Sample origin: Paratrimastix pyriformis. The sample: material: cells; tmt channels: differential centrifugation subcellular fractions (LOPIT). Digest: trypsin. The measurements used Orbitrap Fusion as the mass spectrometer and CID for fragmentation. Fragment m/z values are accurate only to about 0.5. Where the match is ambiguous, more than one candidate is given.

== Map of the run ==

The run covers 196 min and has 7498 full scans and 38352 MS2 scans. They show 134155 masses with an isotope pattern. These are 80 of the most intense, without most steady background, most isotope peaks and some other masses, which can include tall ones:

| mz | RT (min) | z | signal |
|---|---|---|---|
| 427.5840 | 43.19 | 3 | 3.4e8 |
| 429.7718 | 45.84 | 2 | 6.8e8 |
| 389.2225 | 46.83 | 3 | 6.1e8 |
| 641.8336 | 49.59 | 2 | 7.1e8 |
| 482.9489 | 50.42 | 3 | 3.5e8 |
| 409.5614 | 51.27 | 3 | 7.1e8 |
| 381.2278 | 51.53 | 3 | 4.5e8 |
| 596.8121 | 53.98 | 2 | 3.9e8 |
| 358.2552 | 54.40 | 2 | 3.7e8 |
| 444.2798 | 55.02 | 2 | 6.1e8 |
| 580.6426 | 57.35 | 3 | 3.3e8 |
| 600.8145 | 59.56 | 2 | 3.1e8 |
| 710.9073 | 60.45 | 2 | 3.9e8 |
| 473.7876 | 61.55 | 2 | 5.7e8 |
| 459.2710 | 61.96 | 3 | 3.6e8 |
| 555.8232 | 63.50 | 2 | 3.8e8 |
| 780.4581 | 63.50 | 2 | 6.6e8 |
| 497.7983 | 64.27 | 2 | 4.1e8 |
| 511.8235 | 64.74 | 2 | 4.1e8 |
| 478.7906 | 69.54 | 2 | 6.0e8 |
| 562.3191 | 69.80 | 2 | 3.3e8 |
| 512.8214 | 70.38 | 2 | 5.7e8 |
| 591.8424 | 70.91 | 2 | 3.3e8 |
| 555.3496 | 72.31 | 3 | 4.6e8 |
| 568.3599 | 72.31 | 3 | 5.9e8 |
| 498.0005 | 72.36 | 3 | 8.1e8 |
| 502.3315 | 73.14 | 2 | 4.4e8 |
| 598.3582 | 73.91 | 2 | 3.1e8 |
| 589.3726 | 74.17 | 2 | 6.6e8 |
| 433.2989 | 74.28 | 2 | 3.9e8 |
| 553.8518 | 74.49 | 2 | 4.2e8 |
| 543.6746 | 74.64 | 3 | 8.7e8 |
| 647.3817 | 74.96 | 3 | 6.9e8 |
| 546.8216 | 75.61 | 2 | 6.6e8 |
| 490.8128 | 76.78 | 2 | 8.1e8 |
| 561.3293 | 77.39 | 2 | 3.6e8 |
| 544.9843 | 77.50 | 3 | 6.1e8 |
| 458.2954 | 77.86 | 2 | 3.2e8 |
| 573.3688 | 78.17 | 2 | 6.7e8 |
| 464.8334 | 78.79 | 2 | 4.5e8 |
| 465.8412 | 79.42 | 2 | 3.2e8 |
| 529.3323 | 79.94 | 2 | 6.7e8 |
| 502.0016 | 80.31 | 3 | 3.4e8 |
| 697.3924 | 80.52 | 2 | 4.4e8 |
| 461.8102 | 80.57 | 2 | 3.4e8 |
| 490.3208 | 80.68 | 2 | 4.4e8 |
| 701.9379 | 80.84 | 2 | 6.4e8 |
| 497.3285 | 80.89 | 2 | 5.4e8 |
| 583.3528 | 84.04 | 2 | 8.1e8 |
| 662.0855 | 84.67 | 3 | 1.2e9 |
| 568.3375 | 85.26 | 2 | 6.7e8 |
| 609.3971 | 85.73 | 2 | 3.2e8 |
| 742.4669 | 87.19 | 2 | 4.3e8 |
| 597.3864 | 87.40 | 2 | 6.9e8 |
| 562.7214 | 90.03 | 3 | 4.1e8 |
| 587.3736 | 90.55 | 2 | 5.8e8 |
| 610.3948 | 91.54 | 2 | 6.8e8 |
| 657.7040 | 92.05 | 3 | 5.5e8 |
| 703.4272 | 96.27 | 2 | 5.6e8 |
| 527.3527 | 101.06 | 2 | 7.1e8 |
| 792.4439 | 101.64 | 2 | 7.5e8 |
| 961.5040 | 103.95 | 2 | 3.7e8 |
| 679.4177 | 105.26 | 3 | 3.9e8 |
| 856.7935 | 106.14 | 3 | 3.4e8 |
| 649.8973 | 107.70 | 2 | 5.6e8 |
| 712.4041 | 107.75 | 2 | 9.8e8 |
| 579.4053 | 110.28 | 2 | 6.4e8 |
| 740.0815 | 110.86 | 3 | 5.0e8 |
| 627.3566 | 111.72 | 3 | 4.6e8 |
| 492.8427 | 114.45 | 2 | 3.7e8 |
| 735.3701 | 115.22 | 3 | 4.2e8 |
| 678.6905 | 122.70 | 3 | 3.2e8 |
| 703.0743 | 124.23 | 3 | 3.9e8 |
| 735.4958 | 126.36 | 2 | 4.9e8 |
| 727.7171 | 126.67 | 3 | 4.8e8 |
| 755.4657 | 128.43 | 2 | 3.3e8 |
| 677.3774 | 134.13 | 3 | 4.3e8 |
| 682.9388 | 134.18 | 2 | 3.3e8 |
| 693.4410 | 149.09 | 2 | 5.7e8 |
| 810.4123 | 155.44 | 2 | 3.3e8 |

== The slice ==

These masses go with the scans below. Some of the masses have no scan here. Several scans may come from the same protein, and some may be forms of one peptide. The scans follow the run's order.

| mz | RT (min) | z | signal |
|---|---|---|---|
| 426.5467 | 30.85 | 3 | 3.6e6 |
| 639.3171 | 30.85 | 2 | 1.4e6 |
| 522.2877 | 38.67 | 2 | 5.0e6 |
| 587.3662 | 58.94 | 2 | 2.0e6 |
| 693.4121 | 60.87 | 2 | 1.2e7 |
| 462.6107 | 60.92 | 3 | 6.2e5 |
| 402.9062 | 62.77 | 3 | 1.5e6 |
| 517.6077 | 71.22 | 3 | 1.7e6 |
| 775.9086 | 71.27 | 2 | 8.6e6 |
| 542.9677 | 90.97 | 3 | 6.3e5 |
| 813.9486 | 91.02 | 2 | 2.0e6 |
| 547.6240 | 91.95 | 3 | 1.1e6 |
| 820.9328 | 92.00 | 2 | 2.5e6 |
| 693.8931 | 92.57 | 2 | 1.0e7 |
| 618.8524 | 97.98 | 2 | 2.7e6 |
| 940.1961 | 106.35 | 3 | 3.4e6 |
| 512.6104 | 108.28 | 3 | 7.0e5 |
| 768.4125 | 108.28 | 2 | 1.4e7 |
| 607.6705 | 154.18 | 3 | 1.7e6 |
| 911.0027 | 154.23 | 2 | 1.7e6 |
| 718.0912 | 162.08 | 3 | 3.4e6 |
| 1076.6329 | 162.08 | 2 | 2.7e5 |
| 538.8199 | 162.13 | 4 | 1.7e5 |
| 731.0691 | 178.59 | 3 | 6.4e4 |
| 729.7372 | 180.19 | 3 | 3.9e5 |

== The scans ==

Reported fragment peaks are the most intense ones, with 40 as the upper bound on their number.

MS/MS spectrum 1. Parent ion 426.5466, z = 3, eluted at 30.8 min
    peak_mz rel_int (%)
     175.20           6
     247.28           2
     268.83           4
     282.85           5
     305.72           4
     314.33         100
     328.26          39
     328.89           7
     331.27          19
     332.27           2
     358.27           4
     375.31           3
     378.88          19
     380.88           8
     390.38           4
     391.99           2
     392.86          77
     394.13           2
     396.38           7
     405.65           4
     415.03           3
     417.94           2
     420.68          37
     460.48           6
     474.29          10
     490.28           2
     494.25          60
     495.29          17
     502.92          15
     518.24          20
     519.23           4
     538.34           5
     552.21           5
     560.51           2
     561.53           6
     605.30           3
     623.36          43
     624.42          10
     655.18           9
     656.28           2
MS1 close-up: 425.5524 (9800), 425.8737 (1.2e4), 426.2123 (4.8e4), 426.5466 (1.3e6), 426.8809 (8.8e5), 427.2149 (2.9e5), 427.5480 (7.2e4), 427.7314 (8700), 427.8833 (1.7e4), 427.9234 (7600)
Proposed peptides:
1. [TMT6plex]-QC[Carbamidomethyl]HEYGVR, 99%
From: Flavo-diiron protein FprA1 (PAPYR_9607, A0ABQ8U812)
Explained peaks: [(175.20, "y1"), (331.27, "y3"), (494.25, "y4"), (623.36, "y5"), (380.88, "y6^2+"), (358.27, "b1"), (518.24, "b2"), (328.26, "b3^2+"), (392.86, "b4^2+"), (474.29, "b5^2+"), (502.92, "b6^2+"), (605.30, "y5-H2O"), (490.28, "a2"), (420.68, "parent-H2O^3+"), (495.29, "y4 iso1"), (519.23, "b2 iso1"), (624.42, "y5 iso1")]

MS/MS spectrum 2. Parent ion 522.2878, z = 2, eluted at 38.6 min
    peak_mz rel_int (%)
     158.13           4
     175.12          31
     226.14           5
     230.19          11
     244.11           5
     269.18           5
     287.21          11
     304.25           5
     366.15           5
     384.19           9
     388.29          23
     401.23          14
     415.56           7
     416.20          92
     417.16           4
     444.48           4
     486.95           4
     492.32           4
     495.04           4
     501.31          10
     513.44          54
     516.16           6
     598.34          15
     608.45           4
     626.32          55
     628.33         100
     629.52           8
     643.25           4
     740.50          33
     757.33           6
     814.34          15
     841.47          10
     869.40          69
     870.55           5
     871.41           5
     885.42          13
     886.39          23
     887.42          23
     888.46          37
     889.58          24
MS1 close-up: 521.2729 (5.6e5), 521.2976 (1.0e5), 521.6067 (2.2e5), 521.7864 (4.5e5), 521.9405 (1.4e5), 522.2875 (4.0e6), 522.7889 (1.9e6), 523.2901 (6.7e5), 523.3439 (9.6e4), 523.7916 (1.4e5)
Proposed peptides:
1. [TMT6plex]-GEPINER, 99%
From: Flavo-diiron protein FprA1 (PAPYR_9607, A0ABQ8U812)
Explained peaks: [(175.12, "y1"), (304.25, "y2"), (628.33, "y5"), (757.33, "y6"), (287.21, "b1"), (416.20, "b2"), (626.32, "b4"), (740.50, "b5"), (869.40, "b6"), (158.13, "y1-NH3"), (401.23, "y3-NH3"), (608.45, "b4-H2O"), (388.29, "a2"), (598.34, "a4"), (841.47, "a6"), (513.44, "parent-H2O^2+"), (417.16, "b2 iso1"), (629.52, "y5 iso1"), (870.55, "b6 iso1")]

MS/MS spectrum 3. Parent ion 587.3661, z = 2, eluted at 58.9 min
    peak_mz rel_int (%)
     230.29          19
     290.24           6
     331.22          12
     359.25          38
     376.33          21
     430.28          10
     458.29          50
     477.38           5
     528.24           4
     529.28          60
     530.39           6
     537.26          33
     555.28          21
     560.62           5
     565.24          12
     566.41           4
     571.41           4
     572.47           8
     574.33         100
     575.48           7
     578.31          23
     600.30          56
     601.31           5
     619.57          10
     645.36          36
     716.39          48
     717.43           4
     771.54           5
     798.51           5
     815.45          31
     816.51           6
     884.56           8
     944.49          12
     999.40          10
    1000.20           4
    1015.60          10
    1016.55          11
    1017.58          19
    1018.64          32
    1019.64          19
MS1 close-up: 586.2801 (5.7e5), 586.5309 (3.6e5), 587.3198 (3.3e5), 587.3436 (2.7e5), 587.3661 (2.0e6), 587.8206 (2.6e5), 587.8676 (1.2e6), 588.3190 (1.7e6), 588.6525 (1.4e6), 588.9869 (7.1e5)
Proposed peptides:
1. [TMT6plex]-EVAAPTK[TMT6plex], 99%
From: NEDD8-activating enzyme E1 catalytic subunit (PAPYR_10570, A0ABQ8U9H5)
Explained peaks: [(376.33, "y1"), (477.38, "y2"), (574.33, "y3"), (645.36, "y4"), (716.39, "y5"), (815.45, "y6"), (359.25, "b1"), (458.29, "b2"), (529.28, "b3"), (600.30, "b4"), (331.22, "a1"), (430.28, "a2"), (578.31, "parent-H2O^2+"), (530.39, "b3 iso1"), (575.48, "y3 iso1"), (601.31, "b4 iso1"), (717.43, "y5 iso1"), (816.51, "y6 iso1")]

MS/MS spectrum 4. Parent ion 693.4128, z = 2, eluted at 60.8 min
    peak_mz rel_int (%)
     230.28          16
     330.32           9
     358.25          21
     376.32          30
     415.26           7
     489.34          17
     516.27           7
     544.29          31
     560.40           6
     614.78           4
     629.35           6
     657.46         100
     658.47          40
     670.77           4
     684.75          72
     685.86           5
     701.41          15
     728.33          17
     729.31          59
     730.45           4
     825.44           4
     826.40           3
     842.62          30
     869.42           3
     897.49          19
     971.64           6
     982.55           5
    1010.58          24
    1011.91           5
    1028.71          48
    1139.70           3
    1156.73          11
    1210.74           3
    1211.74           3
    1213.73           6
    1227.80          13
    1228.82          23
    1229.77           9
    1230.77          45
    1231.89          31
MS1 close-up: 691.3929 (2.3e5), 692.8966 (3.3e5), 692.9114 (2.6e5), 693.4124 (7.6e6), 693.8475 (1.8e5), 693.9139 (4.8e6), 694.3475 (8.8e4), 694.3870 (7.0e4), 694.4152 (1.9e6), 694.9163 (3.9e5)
Proposed peptides:
1. [TMT6plex]-QGENAPALK[TMT6plex], 99%
From: Actin binding protein (PAPYR_10646, A0ABQ8U8B9)
Explained peaks: [(376.32, "y1"), (489.34, "y2"), (560.40, "y3"), (657.46, "y4"), (728.33, "y5"), (842.62, "y6"), (971.64, "y7"), (1028.71, "y8"), (358.25, "b1"), (415.26, "b2"), (544.29, "b3"), (729.31, "b5"), (826.40, "b6"), (897.49, "b7"), (1010.58, "b8"), (825.44, "y6-NH3"), (330.32, "a1"), (516.27, "a3"), (701.41, "a5"), (869.42, "a7"), (982.55, "a8"), (684.75, "parent-H2O^2+"), (658.47, "y4 iso1"), (730.45, "b5 iso1")]

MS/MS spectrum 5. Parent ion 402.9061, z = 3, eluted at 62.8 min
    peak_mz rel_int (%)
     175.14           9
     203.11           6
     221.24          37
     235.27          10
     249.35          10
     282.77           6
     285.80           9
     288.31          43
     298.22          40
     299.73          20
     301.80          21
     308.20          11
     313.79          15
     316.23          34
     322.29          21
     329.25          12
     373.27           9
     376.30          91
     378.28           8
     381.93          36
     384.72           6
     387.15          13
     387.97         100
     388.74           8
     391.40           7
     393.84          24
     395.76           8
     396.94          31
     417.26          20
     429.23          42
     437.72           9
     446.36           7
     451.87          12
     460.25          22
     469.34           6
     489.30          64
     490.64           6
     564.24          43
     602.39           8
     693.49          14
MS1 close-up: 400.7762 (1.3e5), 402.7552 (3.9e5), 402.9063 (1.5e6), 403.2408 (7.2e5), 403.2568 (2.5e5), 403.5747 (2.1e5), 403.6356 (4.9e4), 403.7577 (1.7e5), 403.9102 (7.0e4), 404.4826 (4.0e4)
Proposed peptides: unidentified

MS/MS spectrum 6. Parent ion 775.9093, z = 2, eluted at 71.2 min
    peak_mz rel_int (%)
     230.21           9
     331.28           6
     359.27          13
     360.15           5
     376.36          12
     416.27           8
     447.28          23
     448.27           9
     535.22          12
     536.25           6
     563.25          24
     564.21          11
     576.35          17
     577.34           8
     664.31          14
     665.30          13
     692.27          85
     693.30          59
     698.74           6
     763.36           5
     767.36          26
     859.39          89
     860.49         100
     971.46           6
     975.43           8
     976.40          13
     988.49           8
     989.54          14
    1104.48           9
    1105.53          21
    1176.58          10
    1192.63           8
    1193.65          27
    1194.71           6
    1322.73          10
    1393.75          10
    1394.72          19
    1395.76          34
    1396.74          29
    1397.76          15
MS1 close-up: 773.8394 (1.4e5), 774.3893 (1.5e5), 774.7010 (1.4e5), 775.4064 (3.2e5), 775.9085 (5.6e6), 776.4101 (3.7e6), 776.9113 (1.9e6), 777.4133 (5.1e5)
Proposed peptides:
1. [TMT6plex]-EGFEPGEEAK[TMT6plex], 99%
From: NEDD8-activating enzyme E1 catalytic subunit (PAPYR_10570, A0ABQ8U9H5)
Explained peaks: [(376.36, "y1"), (447.28, "y2"), (576.35, "y3"), (859.39, "y6"), (988.49, "y7"), (1192.63, "y9"), (359.27, "b1"), (416.27, "b2"), (563.25, "b3"), (692.27, "b4"), (975.43, "b7"), (1104.48, "b8"), (971.46, "y7-NH3"), (331.28, "a1"), (535.22, "a3"), (664.31, "a4"), (448.27, "y2 iso1"), (564.21, "b3 iso1"), (577.34, "y3 iso1")]

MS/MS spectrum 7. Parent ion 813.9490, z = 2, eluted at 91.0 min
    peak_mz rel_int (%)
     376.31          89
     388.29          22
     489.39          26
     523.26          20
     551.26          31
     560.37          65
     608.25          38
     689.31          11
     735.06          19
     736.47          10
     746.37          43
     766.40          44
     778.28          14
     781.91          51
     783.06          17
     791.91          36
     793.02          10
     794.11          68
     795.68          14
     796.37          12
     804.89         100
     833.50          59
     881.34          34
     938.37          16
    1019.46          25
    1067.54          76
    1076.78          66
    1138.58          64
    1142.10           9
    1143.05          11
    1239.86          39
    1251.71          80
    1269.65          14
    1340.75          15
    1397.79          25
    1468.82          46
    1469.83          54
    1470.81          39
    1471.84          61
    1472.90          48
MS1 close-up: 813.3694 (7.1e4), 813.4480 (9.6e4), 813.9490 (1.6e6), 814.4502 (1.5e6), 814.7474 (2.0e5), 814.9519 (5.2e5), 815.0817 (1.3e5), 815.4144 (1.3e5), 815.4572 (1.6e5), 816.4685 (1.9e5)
Proposed peptides:
1. [TMT6plex]-GTYGWSGEAIK[TMT6plex], 99%
From: Flavo-diiron protein FprA1 (PAPYR_9607, A0ABQ8U812)
Explained peaks: [(376.31, "y1"), (489.39, "y2"), (560.37, "y3"), (689.31, "y4"), (746.37, "y5"), (833.50, "y6"), (1019.46, "y7"), (1076.78, "y8"), (1239.86, "y9"), (1340.75, "y10"), (388.29, "b2"), (551.26, "b3"), (608.25, "b4"), (881.34, "b6"), (938.37, "b7"), (1067.54, "b8"), (1138.58, "b9"), (1251.71, "b10"), (523.26, "a3"), (804.89, "parent-H2O^2+")]

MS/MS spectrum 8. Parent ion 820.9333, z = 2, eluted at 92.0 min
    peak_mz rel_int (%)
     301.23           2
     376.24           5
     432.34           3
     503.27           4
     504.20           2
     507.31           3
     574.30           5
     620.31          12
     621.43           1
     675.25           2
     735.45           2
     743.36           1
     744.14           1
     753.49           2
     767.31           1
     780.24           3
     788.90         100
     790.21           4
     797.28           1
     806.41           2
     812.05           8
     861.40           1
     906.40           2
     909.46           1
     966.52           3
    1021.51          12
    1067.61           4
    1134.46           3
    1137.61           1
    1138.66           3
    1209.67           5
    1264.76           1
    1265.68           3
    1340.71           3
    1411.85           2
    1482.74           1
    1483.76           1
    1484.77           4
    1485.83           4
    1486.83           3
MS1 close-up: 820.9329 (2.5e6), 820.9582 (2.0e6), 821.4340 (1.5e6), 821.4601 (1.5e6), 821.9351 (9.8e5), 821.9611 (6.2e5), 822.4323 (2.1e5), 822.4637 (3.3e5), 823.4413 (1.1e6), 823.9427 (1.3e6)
Proposed peptides:
1. [TMT6plex]-AMAATC[Carbamidomethyl]ADLMK[TMT6plex], 99%
From: tRNAHis guanylyltransferase (PAPYR_2326, A0ABQ8UR26)
Explained peaks: [(376.24, "y1"), (507.31, "y2"), (620.31, "y3"), (735.45, "y4"), (806.41, "y5"), (966.52, "y6"), (1067.61, "y7"), (1138.66, "y8"), (1209.67, "y9"), (1340.71, "y10"), (301.23, "b1"), (432.34, "b2"), (503.27, "b3"), (574.30, "b4"), (1021.51, "b8"), (1134.46, "b9"), (1265.68, "b10"), (812.05, "parent-H2O^2+"), (621.43, "y3 iso1")]

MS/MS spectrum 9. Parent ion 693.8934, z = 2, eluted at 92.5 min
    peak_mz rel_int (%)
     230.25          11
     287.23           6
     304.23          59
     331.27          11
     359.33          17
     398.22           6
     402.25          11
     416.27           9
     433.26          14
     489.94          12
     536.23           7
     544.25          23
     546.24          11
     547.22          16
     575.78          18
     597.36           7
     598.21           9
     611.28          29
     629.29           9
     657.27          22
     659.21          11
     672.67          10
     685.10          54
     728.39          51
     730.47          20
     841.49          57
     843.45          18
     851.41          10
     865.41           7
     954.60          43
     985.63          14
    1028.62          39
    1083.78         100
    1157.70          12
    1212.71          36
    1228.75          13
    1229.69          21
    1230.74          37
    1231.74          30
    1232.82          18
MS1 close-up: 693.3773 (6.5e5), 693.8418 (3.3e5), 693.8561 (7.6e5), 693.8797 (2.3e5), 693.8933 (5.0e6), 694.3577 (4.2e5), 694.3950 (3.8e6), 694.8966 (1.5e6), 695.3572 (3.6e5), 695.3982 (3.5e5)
Proposed peptides:
1. [TMT6plex]-EGQLALLEER, 99%
From: tRNAHis guanylyltransferase (PAPYR_2326, A0ABQ8UR26)
Explained peaks: [(304.23, "y2"), (433.26, "y3"), (546.24, "y4"), (730.47, "y6"), (843.45, "y7"), (1028.62, "y9"), (359.33, "b1"), (416.27, "b2"), (544.25, "b3"), (728.39, "b5"), (841.49, "b6"), (954.60, "b7"), (1083.78, "b8"), (1212.71, "b9"), (287.23, "y2-NH3"), (398.22, "b2-H2O"), (331.27, "a1"), (685.10, "parent-H2O^2+")]

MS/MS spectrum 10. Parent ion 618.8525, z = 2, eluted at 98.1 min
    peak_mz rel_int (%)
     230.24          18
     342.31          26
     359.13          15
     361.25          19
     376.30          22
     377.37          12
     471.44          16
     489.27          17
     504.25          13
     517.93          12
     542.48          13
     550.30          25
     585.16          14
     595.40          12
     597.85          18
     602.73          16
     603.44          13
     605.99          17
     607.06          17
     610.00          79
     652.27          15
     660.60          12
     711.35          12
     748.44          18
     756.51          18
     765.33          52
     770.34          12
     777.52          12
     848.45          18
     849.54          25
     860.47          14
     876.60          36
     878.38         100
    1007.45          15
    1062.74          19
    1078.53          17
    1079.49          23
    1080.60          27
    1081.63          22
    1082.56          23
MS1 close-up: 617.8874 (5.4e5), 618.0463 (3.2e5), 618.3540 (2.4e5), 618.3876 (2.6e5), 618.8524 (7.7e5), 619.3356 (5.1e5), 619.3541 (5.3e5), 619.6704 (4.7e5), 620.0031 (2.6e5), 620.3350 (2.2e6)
Proposed peptides:
1. [TMT6plex]-MQYLLPSR, 90%
From: tRNAHis guanylyltransferase (PAPYR_2326, A0ABQ8UR26)
Explained peaks: [(359.13, "y3"), (585.16, "y5"), (748.44, "y6"), (876.60, "y7"), (361.25, "b1"), (489.27, "b2"), (652.27, "b3"), (765.33, "b4"), (878.38, "b5"), (1062.74, "b7"), (471.44, "b2-H2O"), (860.47, "b5-H2O"), (610.00, "parent-H2O^2+")]

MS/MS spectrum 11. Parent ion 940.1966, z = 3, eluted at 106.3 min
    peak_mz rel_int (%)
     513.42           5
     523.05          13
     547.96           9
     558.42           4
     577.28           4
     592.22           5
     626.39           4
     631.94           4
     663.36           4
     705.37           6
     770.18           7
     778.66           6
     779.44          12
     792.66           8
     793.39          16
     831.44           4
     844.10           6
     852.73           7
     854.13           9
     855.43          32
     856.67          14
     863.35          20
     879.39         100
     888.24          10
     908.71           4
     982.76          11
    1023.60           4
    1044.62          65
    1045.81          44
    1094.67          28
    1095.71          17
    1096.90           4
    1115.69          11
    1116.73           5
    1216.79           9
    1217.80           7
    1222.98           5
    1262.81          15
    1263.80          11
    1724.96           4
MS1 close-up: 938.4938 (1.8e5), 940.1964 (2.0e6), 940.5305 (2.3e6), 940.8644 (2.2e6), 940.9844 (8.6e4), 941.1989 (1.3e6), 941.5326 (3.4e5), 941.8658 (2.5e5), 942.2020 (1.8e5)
Proposed peptides:
1. [TMT6plex]-SPVISAAPAAPAPATATAPLEQNSK[TMT6plex], 90%
From: tRNAHis guanylyltransferase (PAPYR_2326, A0ABQ8UR26)
Explained peaks: [(577.28, "y3"), (705.37, "y4"), (1044.62, "y7"), (523.05, "y7^2+"), (1115.69, "y8"), (558.42, "y8^2+"), (1216.79, "y9"), (1724.96, "y15"), (863.35, "y15^2+"), (982.76, "y18^2+"), (513.42, "b3"), (626.39, "b4"), (855.43, "b7"), (1023.60, "b9"), (1094.67, "b10"), (547.96, "b10^2+"), (1262.81, "b12"), (631.94, "b12^2+"), (852.73, "b17^2+"), (888.24, "b18^2+"), (770.18, "y13-H2O^2+"), (854.13, "y15-H2O^2+"), (879.39, "b18-H2O^2+"), (793.39, "b16-H2O^2+ or b16-NH3^2+"), (1045.81, "y7 iso1"), (1095.71, "b10 iso1"), (1116.73, "y8 iso1"), (1217.80, "y9 iso1"), (1263.80, "b12 iso1")]

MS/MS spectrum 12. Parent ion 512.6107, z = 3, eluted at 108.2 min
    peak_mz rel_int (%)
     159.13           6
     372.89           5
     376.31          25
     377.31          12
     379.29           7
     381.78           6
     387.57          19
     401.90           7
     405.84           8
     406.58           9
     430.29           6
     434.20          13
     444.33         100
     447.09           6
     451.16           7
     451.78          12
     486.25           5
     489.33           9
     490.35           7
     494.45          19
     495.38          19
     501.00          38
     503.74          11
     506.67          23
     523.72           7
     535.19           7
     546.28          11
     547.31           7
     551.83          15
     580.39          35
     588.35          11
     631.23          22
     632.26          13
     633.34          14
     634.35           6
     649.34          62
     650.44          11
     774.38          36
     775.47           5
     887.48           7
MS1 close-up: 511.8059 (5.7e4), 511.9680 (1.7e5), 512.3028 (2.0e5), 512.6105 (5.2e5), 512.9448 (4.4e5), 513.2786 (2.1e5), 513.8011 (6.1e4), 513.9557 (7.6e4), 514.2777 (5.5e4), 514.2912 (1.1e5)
Proposed peptides:
1. [TMT6plex]-FPNWINTGTTR, 99%
From: Flavo-diiron protein FprA1 (PAPYR_9607, A0ABQ8U812)
Explained peaks: [(434.20, "y4"), (535.19, "y5"), (649.34, "y6"), (381.78, "y7^2+"), (588.35, "b3"), (774.38, "b4"), (887.48, "b5"), (444.33, "b5^2+"), (501.00, "b6^2+"), (551.83, "b7^2+"), (372.89, "y7-H2O^2+"), (580.39, "y10^2+ or b8^2+"), (631.23, "b9^2+ or y6-H2O"), (506.67, "parent-H2O^3+"), (159.13, "imm W"), (650.44, "y6 iso1"), (775.47, "b4 iso1")]

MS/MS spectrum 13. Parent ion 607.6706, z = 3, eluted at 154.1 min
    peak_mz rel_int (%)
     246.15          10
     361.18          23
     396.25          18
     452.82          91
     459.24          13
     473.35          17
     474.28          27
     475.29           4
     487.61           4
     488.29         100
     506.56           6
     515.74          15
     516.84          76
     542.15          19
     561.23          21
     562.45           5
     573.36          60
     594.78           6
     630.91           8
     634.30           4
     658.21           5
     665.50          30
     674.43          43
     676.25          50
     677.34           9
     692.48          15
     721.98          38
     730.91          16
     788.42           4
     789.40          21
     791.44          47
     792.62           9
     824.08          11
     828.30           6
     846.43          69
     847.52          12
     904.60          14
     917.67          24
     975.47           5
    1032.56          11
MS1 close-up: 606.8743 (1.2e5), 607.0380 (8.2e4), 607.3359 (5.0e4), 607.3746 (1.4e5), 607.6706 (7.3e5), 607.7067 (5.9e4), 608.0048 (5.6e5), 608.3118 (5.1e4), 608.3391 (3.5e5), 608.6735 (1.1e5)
Proposed peptides:
1. [TMT6plex]-SFDIVIAGLDSIDAR, 99%
From: NEDD8-activating enzyme E1 catalytic subunit (PAPYR_10570, A0ABQ8U9H5)
Explained peaks: [(246.15, "y2"), (361.18, "y3"), (474.28, "y4"), (561.23, "y5"), (676.25, "y6"), (789.40, "y7"), (846.43, "y8"), (459.24, "y9^2+"), (515.74, "y10^2+"), (692.48, "b4"), (791.44, "b5"), (396.25, "b5^2+"), (904.60, "b6"), (452.82, "b6^2+"), (975.47, "b7"), (488.29, "b7^2+"), (1032.56, "b8"), (516.84, "b8^2+"), (573.36, "b9^2+"), (630.91, "b10^2+"), (674.43, "b11^2+"), (730.91, "b12^2+"), (788.42, "b13^2+"), (824.08, "b14^2+"), (658.21, "y6-H2O"), (665.50, "b11-H2O^2+"), (721.98, "b12-H2O^2+"), (475.29, "y4 iso1"), (677.34, "y6 iso1"), (792.62, "b5 iso1"), (847.52, "y8 iso1")]

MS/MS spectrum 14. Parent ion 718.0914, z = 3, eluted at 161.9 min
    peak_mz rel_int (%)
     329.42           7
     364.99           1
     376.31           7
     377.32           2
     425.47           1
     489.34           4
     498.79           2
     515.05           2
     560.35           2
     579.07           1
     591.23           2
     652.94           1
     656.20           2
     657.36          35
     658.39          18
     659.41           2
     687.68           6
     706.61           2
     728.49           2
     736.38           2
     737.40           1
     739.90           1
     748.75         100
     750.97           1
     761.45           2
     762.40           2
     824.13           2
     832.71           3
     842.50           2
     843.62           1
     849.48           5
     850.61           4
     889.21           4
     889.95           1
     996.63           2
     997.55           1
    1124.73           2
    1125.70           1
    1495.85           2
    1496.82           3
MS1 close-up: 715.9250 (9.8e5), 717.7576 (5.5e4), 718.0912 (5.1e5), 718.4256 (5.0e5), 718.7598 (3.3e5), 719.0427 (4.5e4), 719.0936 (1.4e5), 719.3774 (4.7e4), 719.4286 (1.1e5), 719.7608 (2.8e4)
Compared with scan 4, this peptide measures about 766.44 Da heavier. The peaks in common include that scan's y1, y2, y4, y5 and y6.
Proposed peptides:
1. [TMT6plex]-FVFIIFQGENAPALK[TMT6plex], 99%
From: Actin binding protein (PAPYR_10646, A0ABQ8U8B9)
Explained peaks: [(376.31, "y1"), (489.34, "y2"), (657.36, "y4"), (329.42, "y4^2+"), (728.49, "y5"), (842.50, "y6"), (736.38, "b4"), (849.48, "b5"), (996.63, "b6"), (591.23, "b8^2+"), (748.75, "b11^2+"), (832.71, "b13^2+"), (889.21, "b14^2+"), (658.39, "y4 iso1"), (737.40, "b4 iso1"), (843.62, "y6 iso1"), (997.55, "b6 iso1")]

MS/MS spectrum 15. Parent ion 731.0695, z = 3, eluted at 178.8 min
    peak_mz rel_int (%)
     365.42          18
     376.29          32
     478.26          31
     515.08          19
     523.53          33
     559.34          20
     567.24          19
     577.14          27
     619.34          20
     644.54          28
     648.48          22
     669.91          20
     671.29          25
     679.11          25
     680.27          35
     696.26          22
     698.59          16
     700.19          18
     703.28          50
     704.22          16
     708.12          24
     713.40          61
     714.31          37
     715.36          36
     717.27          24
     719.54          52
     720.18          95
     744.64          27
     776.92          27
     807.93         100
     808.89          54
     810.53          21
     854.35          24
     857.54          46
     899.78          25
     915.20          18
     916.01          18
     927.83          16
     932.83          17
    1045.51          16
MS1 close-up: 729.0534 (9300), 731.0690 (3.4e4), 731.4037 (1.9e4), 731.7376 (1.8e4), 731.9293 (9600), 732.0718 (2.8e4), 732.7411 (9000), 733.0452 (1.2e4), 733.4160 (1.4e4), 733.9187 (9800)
Proposed peptides:
1. [TMT6plex]-IFNVPNMLEAANAVLW[Trp->Kynurenin]R, 35%
From: tRNAHis guanylyltransferase (PAPYR_2326, A0ABQ8UR26), if the peptide is right
Explained peaks: [(478.26, "y3"), (577.14, "y4"), (648.48, "y5"), (696.26, "y12^2+"), (703.28, "b4"), (1045.51, "b7"), (644.54, "b9^2+"), (680.27, "b10^2+"), (807.93, "b13^2+"), (857.54, "b14^2+"), (559.34, "y4-H2O"), (704.22, "b4 iso1")]

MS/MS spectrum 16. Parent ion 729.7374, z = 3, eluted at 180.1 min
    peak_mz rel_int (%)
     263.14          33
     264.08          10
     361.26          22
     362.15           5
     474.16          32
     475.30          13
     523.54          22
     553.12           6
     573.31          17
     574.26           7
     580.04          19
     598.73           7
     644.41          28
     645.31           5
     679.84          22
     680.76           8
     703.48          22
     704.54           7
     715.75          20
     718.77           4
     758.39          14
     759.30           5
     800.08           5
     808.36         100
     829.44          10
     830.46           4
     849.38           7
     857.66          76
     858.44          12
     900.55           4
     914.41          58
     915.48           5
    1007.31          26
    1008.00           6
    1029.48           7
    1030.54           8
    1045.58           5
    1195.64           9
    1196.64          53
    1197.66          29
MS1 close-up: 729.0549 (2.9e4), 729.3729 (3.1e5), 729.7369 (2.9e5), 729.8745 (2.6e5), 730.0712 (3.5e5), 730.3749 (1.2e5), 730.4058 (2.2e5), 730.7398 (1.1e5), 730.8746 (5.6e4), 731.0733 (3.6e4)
Proposed peptides:
1. [TMT6plex]-IFNVPNMLEAANAVLWR, 99%
From: tRNAHis guanylyltransferase (PAPYR_2326, A0ABQ8UR26)
Explained peaks: [(361.26, "y2"), (474.16, "y3"), (573.31, "y4"), (758.39, "y6"), (829.44, "y7"), (900.55, "y8"), (1029.48, "y9"), (849.38, "y15^2+"), (703.48, "b4"), (1045.58, "b7"), (523.54, "b7^2+"), (580.04, "b8^2+"), (679.84, "b10^2+"), (715.75, "b11^2+"), (808.36, "b13^2+"), (857.66, "b14^2+"), (1007.31, "b16^2+"), (644.41, "y5 or b9^2+"), (914.41, "b6 or b15^2+"), (362.15, "y2 iso1"), (475.30, "y3 iso1"), (574.26, "y4 iso1"), (704.54, "b4 iso1"), (759.30, "y6 iso1"), (830.46, "y7 iso1")]

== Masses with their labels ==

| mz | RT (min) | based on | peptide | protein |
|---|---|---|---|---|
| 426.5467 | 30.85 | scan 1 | [TMT6plex]-QC[Carbamidomethyl]HEYGVR | Flavo-diiron protein FprA1 (A0ABQ8U812) |
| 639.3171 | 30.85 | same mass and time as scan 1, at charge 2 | [TMT6plex]-QC[Carbamidomethyl]HEYGVR | Flavo-diiron protein FprA1 (A0ABQ8U812) |
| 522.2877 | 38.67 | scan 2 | [TMT6plex]-GEPINER | Flavo-diiron protein FprA1 (A0ABQ8U812) |
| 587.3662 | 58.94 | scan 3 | [TMT6plex]-EVAAPTK[TMT6plex] | NEDD8-activating enzyme E1 catalytic subunit (A0ABQ8U9H5) |
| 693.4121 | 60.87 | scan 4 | [TMT6plex]-QGENAPALK[TMT6plex] | Actin binding protein (A0ABQ8U8B9) |
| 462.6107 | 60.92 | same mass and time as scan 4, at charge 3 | [TMT6plex]-QGENAPALK[TMT6plex] | Actin binding protein (A0ABQ8U8B9) |
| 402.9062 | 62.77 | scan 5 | unknown | - |
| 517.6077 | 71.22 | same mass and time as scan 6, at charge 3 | [TMT6plex]-EGFEPGEEAK[TMT6plex] | NEDD8-activating enzyme E1 catalytic subunit (A0ABQ8U9H5) |
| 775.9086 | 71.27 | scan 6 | [TMT6plex]-EGFEPGEEAK[TMT6plex] | NEDD8-activating enzyme E1 catalytic subunit (A0ABQ8U9H5) |
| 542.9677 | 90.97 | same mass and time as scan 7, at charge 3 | [TMT6plex]-GTYGWSGEAIK[TMT6plex] | Flavo-diiron protein FprA1 (A0ABQ8U812) |
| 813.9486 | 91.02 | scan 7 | [TMT6plex]-GTYGWSGEAIK[TMT6plex] | Flavo-diiron protein FprA1 (A0ABQ8U812) |
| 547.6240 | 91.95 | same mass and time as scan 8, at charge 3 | [TMT6plex]-AMAATC[Carbamidomethyl]ADLMK[TMT6plex] | tRNAHis guanylyltransferase (A0ABQ8UR26) |
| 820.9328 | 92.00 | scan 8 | [TMT6plex]-AMAATC[Carbamidomethyl]ADLMK[TMT6plex] | tRNAHis guanylyltransferase (A0ABQ8UR26) |
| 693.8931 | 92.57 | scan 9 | [TMT6plex]-EGQLALLEER | tRNAHis guanylyltransferase (A0ABQ8UR26) |
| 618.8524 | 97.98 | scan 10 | [TMT6plex]-MQYLLPSR | tRNAHis guanylyltransferase (A0ABQ8UR26) |
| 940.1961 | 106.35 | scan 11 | [TMT6plex]-SPVISAAPAAPAPATATAPLEQNSK[TMT6plex] | tRNAHis guanylyltransferase (A0ABQ8UR26) |
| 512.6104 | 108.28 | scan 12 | [TMT6plex]-FPNWINTGTTR | Flavo-diiron protein FprA1 (A0ABQ8U812) |
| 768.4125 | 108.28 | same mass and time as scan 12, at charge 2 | [TMT6plex]-FPNWINTGTTR | Flavo-diiron protein FprA1 (A0ABQ8U812) |
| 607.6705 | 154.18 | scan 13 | [TMT6plex]-SFDIVIAGLDSIDAR | NEDD8-activating enzyme E1 catalytic subunit (A0ABQ8U9H5) |
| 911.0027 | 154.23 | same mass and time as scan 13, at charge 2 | [TMT6plex]-SFDIVIAGLDSIDAR | NEDD8-activating enzyme E1 catalytic subunit (A0ABQ8U9H5) |
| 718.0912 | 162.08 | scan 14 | [TMT6plex]-FVFIIFQGENAPALK[TMT6plex] | Actin binding protein (A0ABQ8U8B9) |
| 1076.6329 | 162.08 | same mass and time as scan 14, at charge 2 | [TMT6plex]-FVFIIFQGENAPALK[TMT6plex] | Actin binding protein (A0ABQ8U8B9) |
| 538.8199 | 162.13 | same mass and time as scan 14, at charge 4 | [TMT6plex]-FVFIIFQGENAPALK[TMT6plex] | Actin binding protein (A0ABQ8U8B9) |
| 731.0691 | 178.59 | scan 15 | [TMT6plex]-IFNVPNMLEAANAVLW[Trp->Kynurenin]R (only a guess) | tRNAHis guanylyltransferase (A0ABQ8UR26), if the peptide is right |
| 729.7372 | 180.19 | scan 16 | [TMT6plex]-IFNVPNMLEAANAVLWR | tRNAHis guanylyltransferase (A0ABQ8UR26) |

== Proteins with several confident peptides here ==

- Scans 1, 2, 7 and 12: 4 peptides of Flavo-diiron protein FprA1 (PAPYR_9607, A0ABQ8U812). These scans cover residues 123-133, 349-359, 390-397 and 404-410 of its 436 residues.
- Scans 3, 6 and 13: 3 peptides of NEDD8-activating enzyme E1 catalytic subunit (PAPYR_10570, A0ABQ8U9H5). These scans cover residues 29-38, 132-146 and 337-343 of its 426 residues.
- Scans 4 and 14: 2 peptides of Actin binding protein (PAPYR_10646, A0ABQ8U8B9). These scans cover residues 86-100 of its 266 residues.
- Scans 8, 9, 10, 11 and 16: 5 peptides of tRNAHis guanylyltransferase (PAPYR_2326, A0ABQ8UR26). These scans cover residues 57-67, 133-157, 176-192, 220-229 and 250-257 of its 362 residues. Scan 15 may belong here too.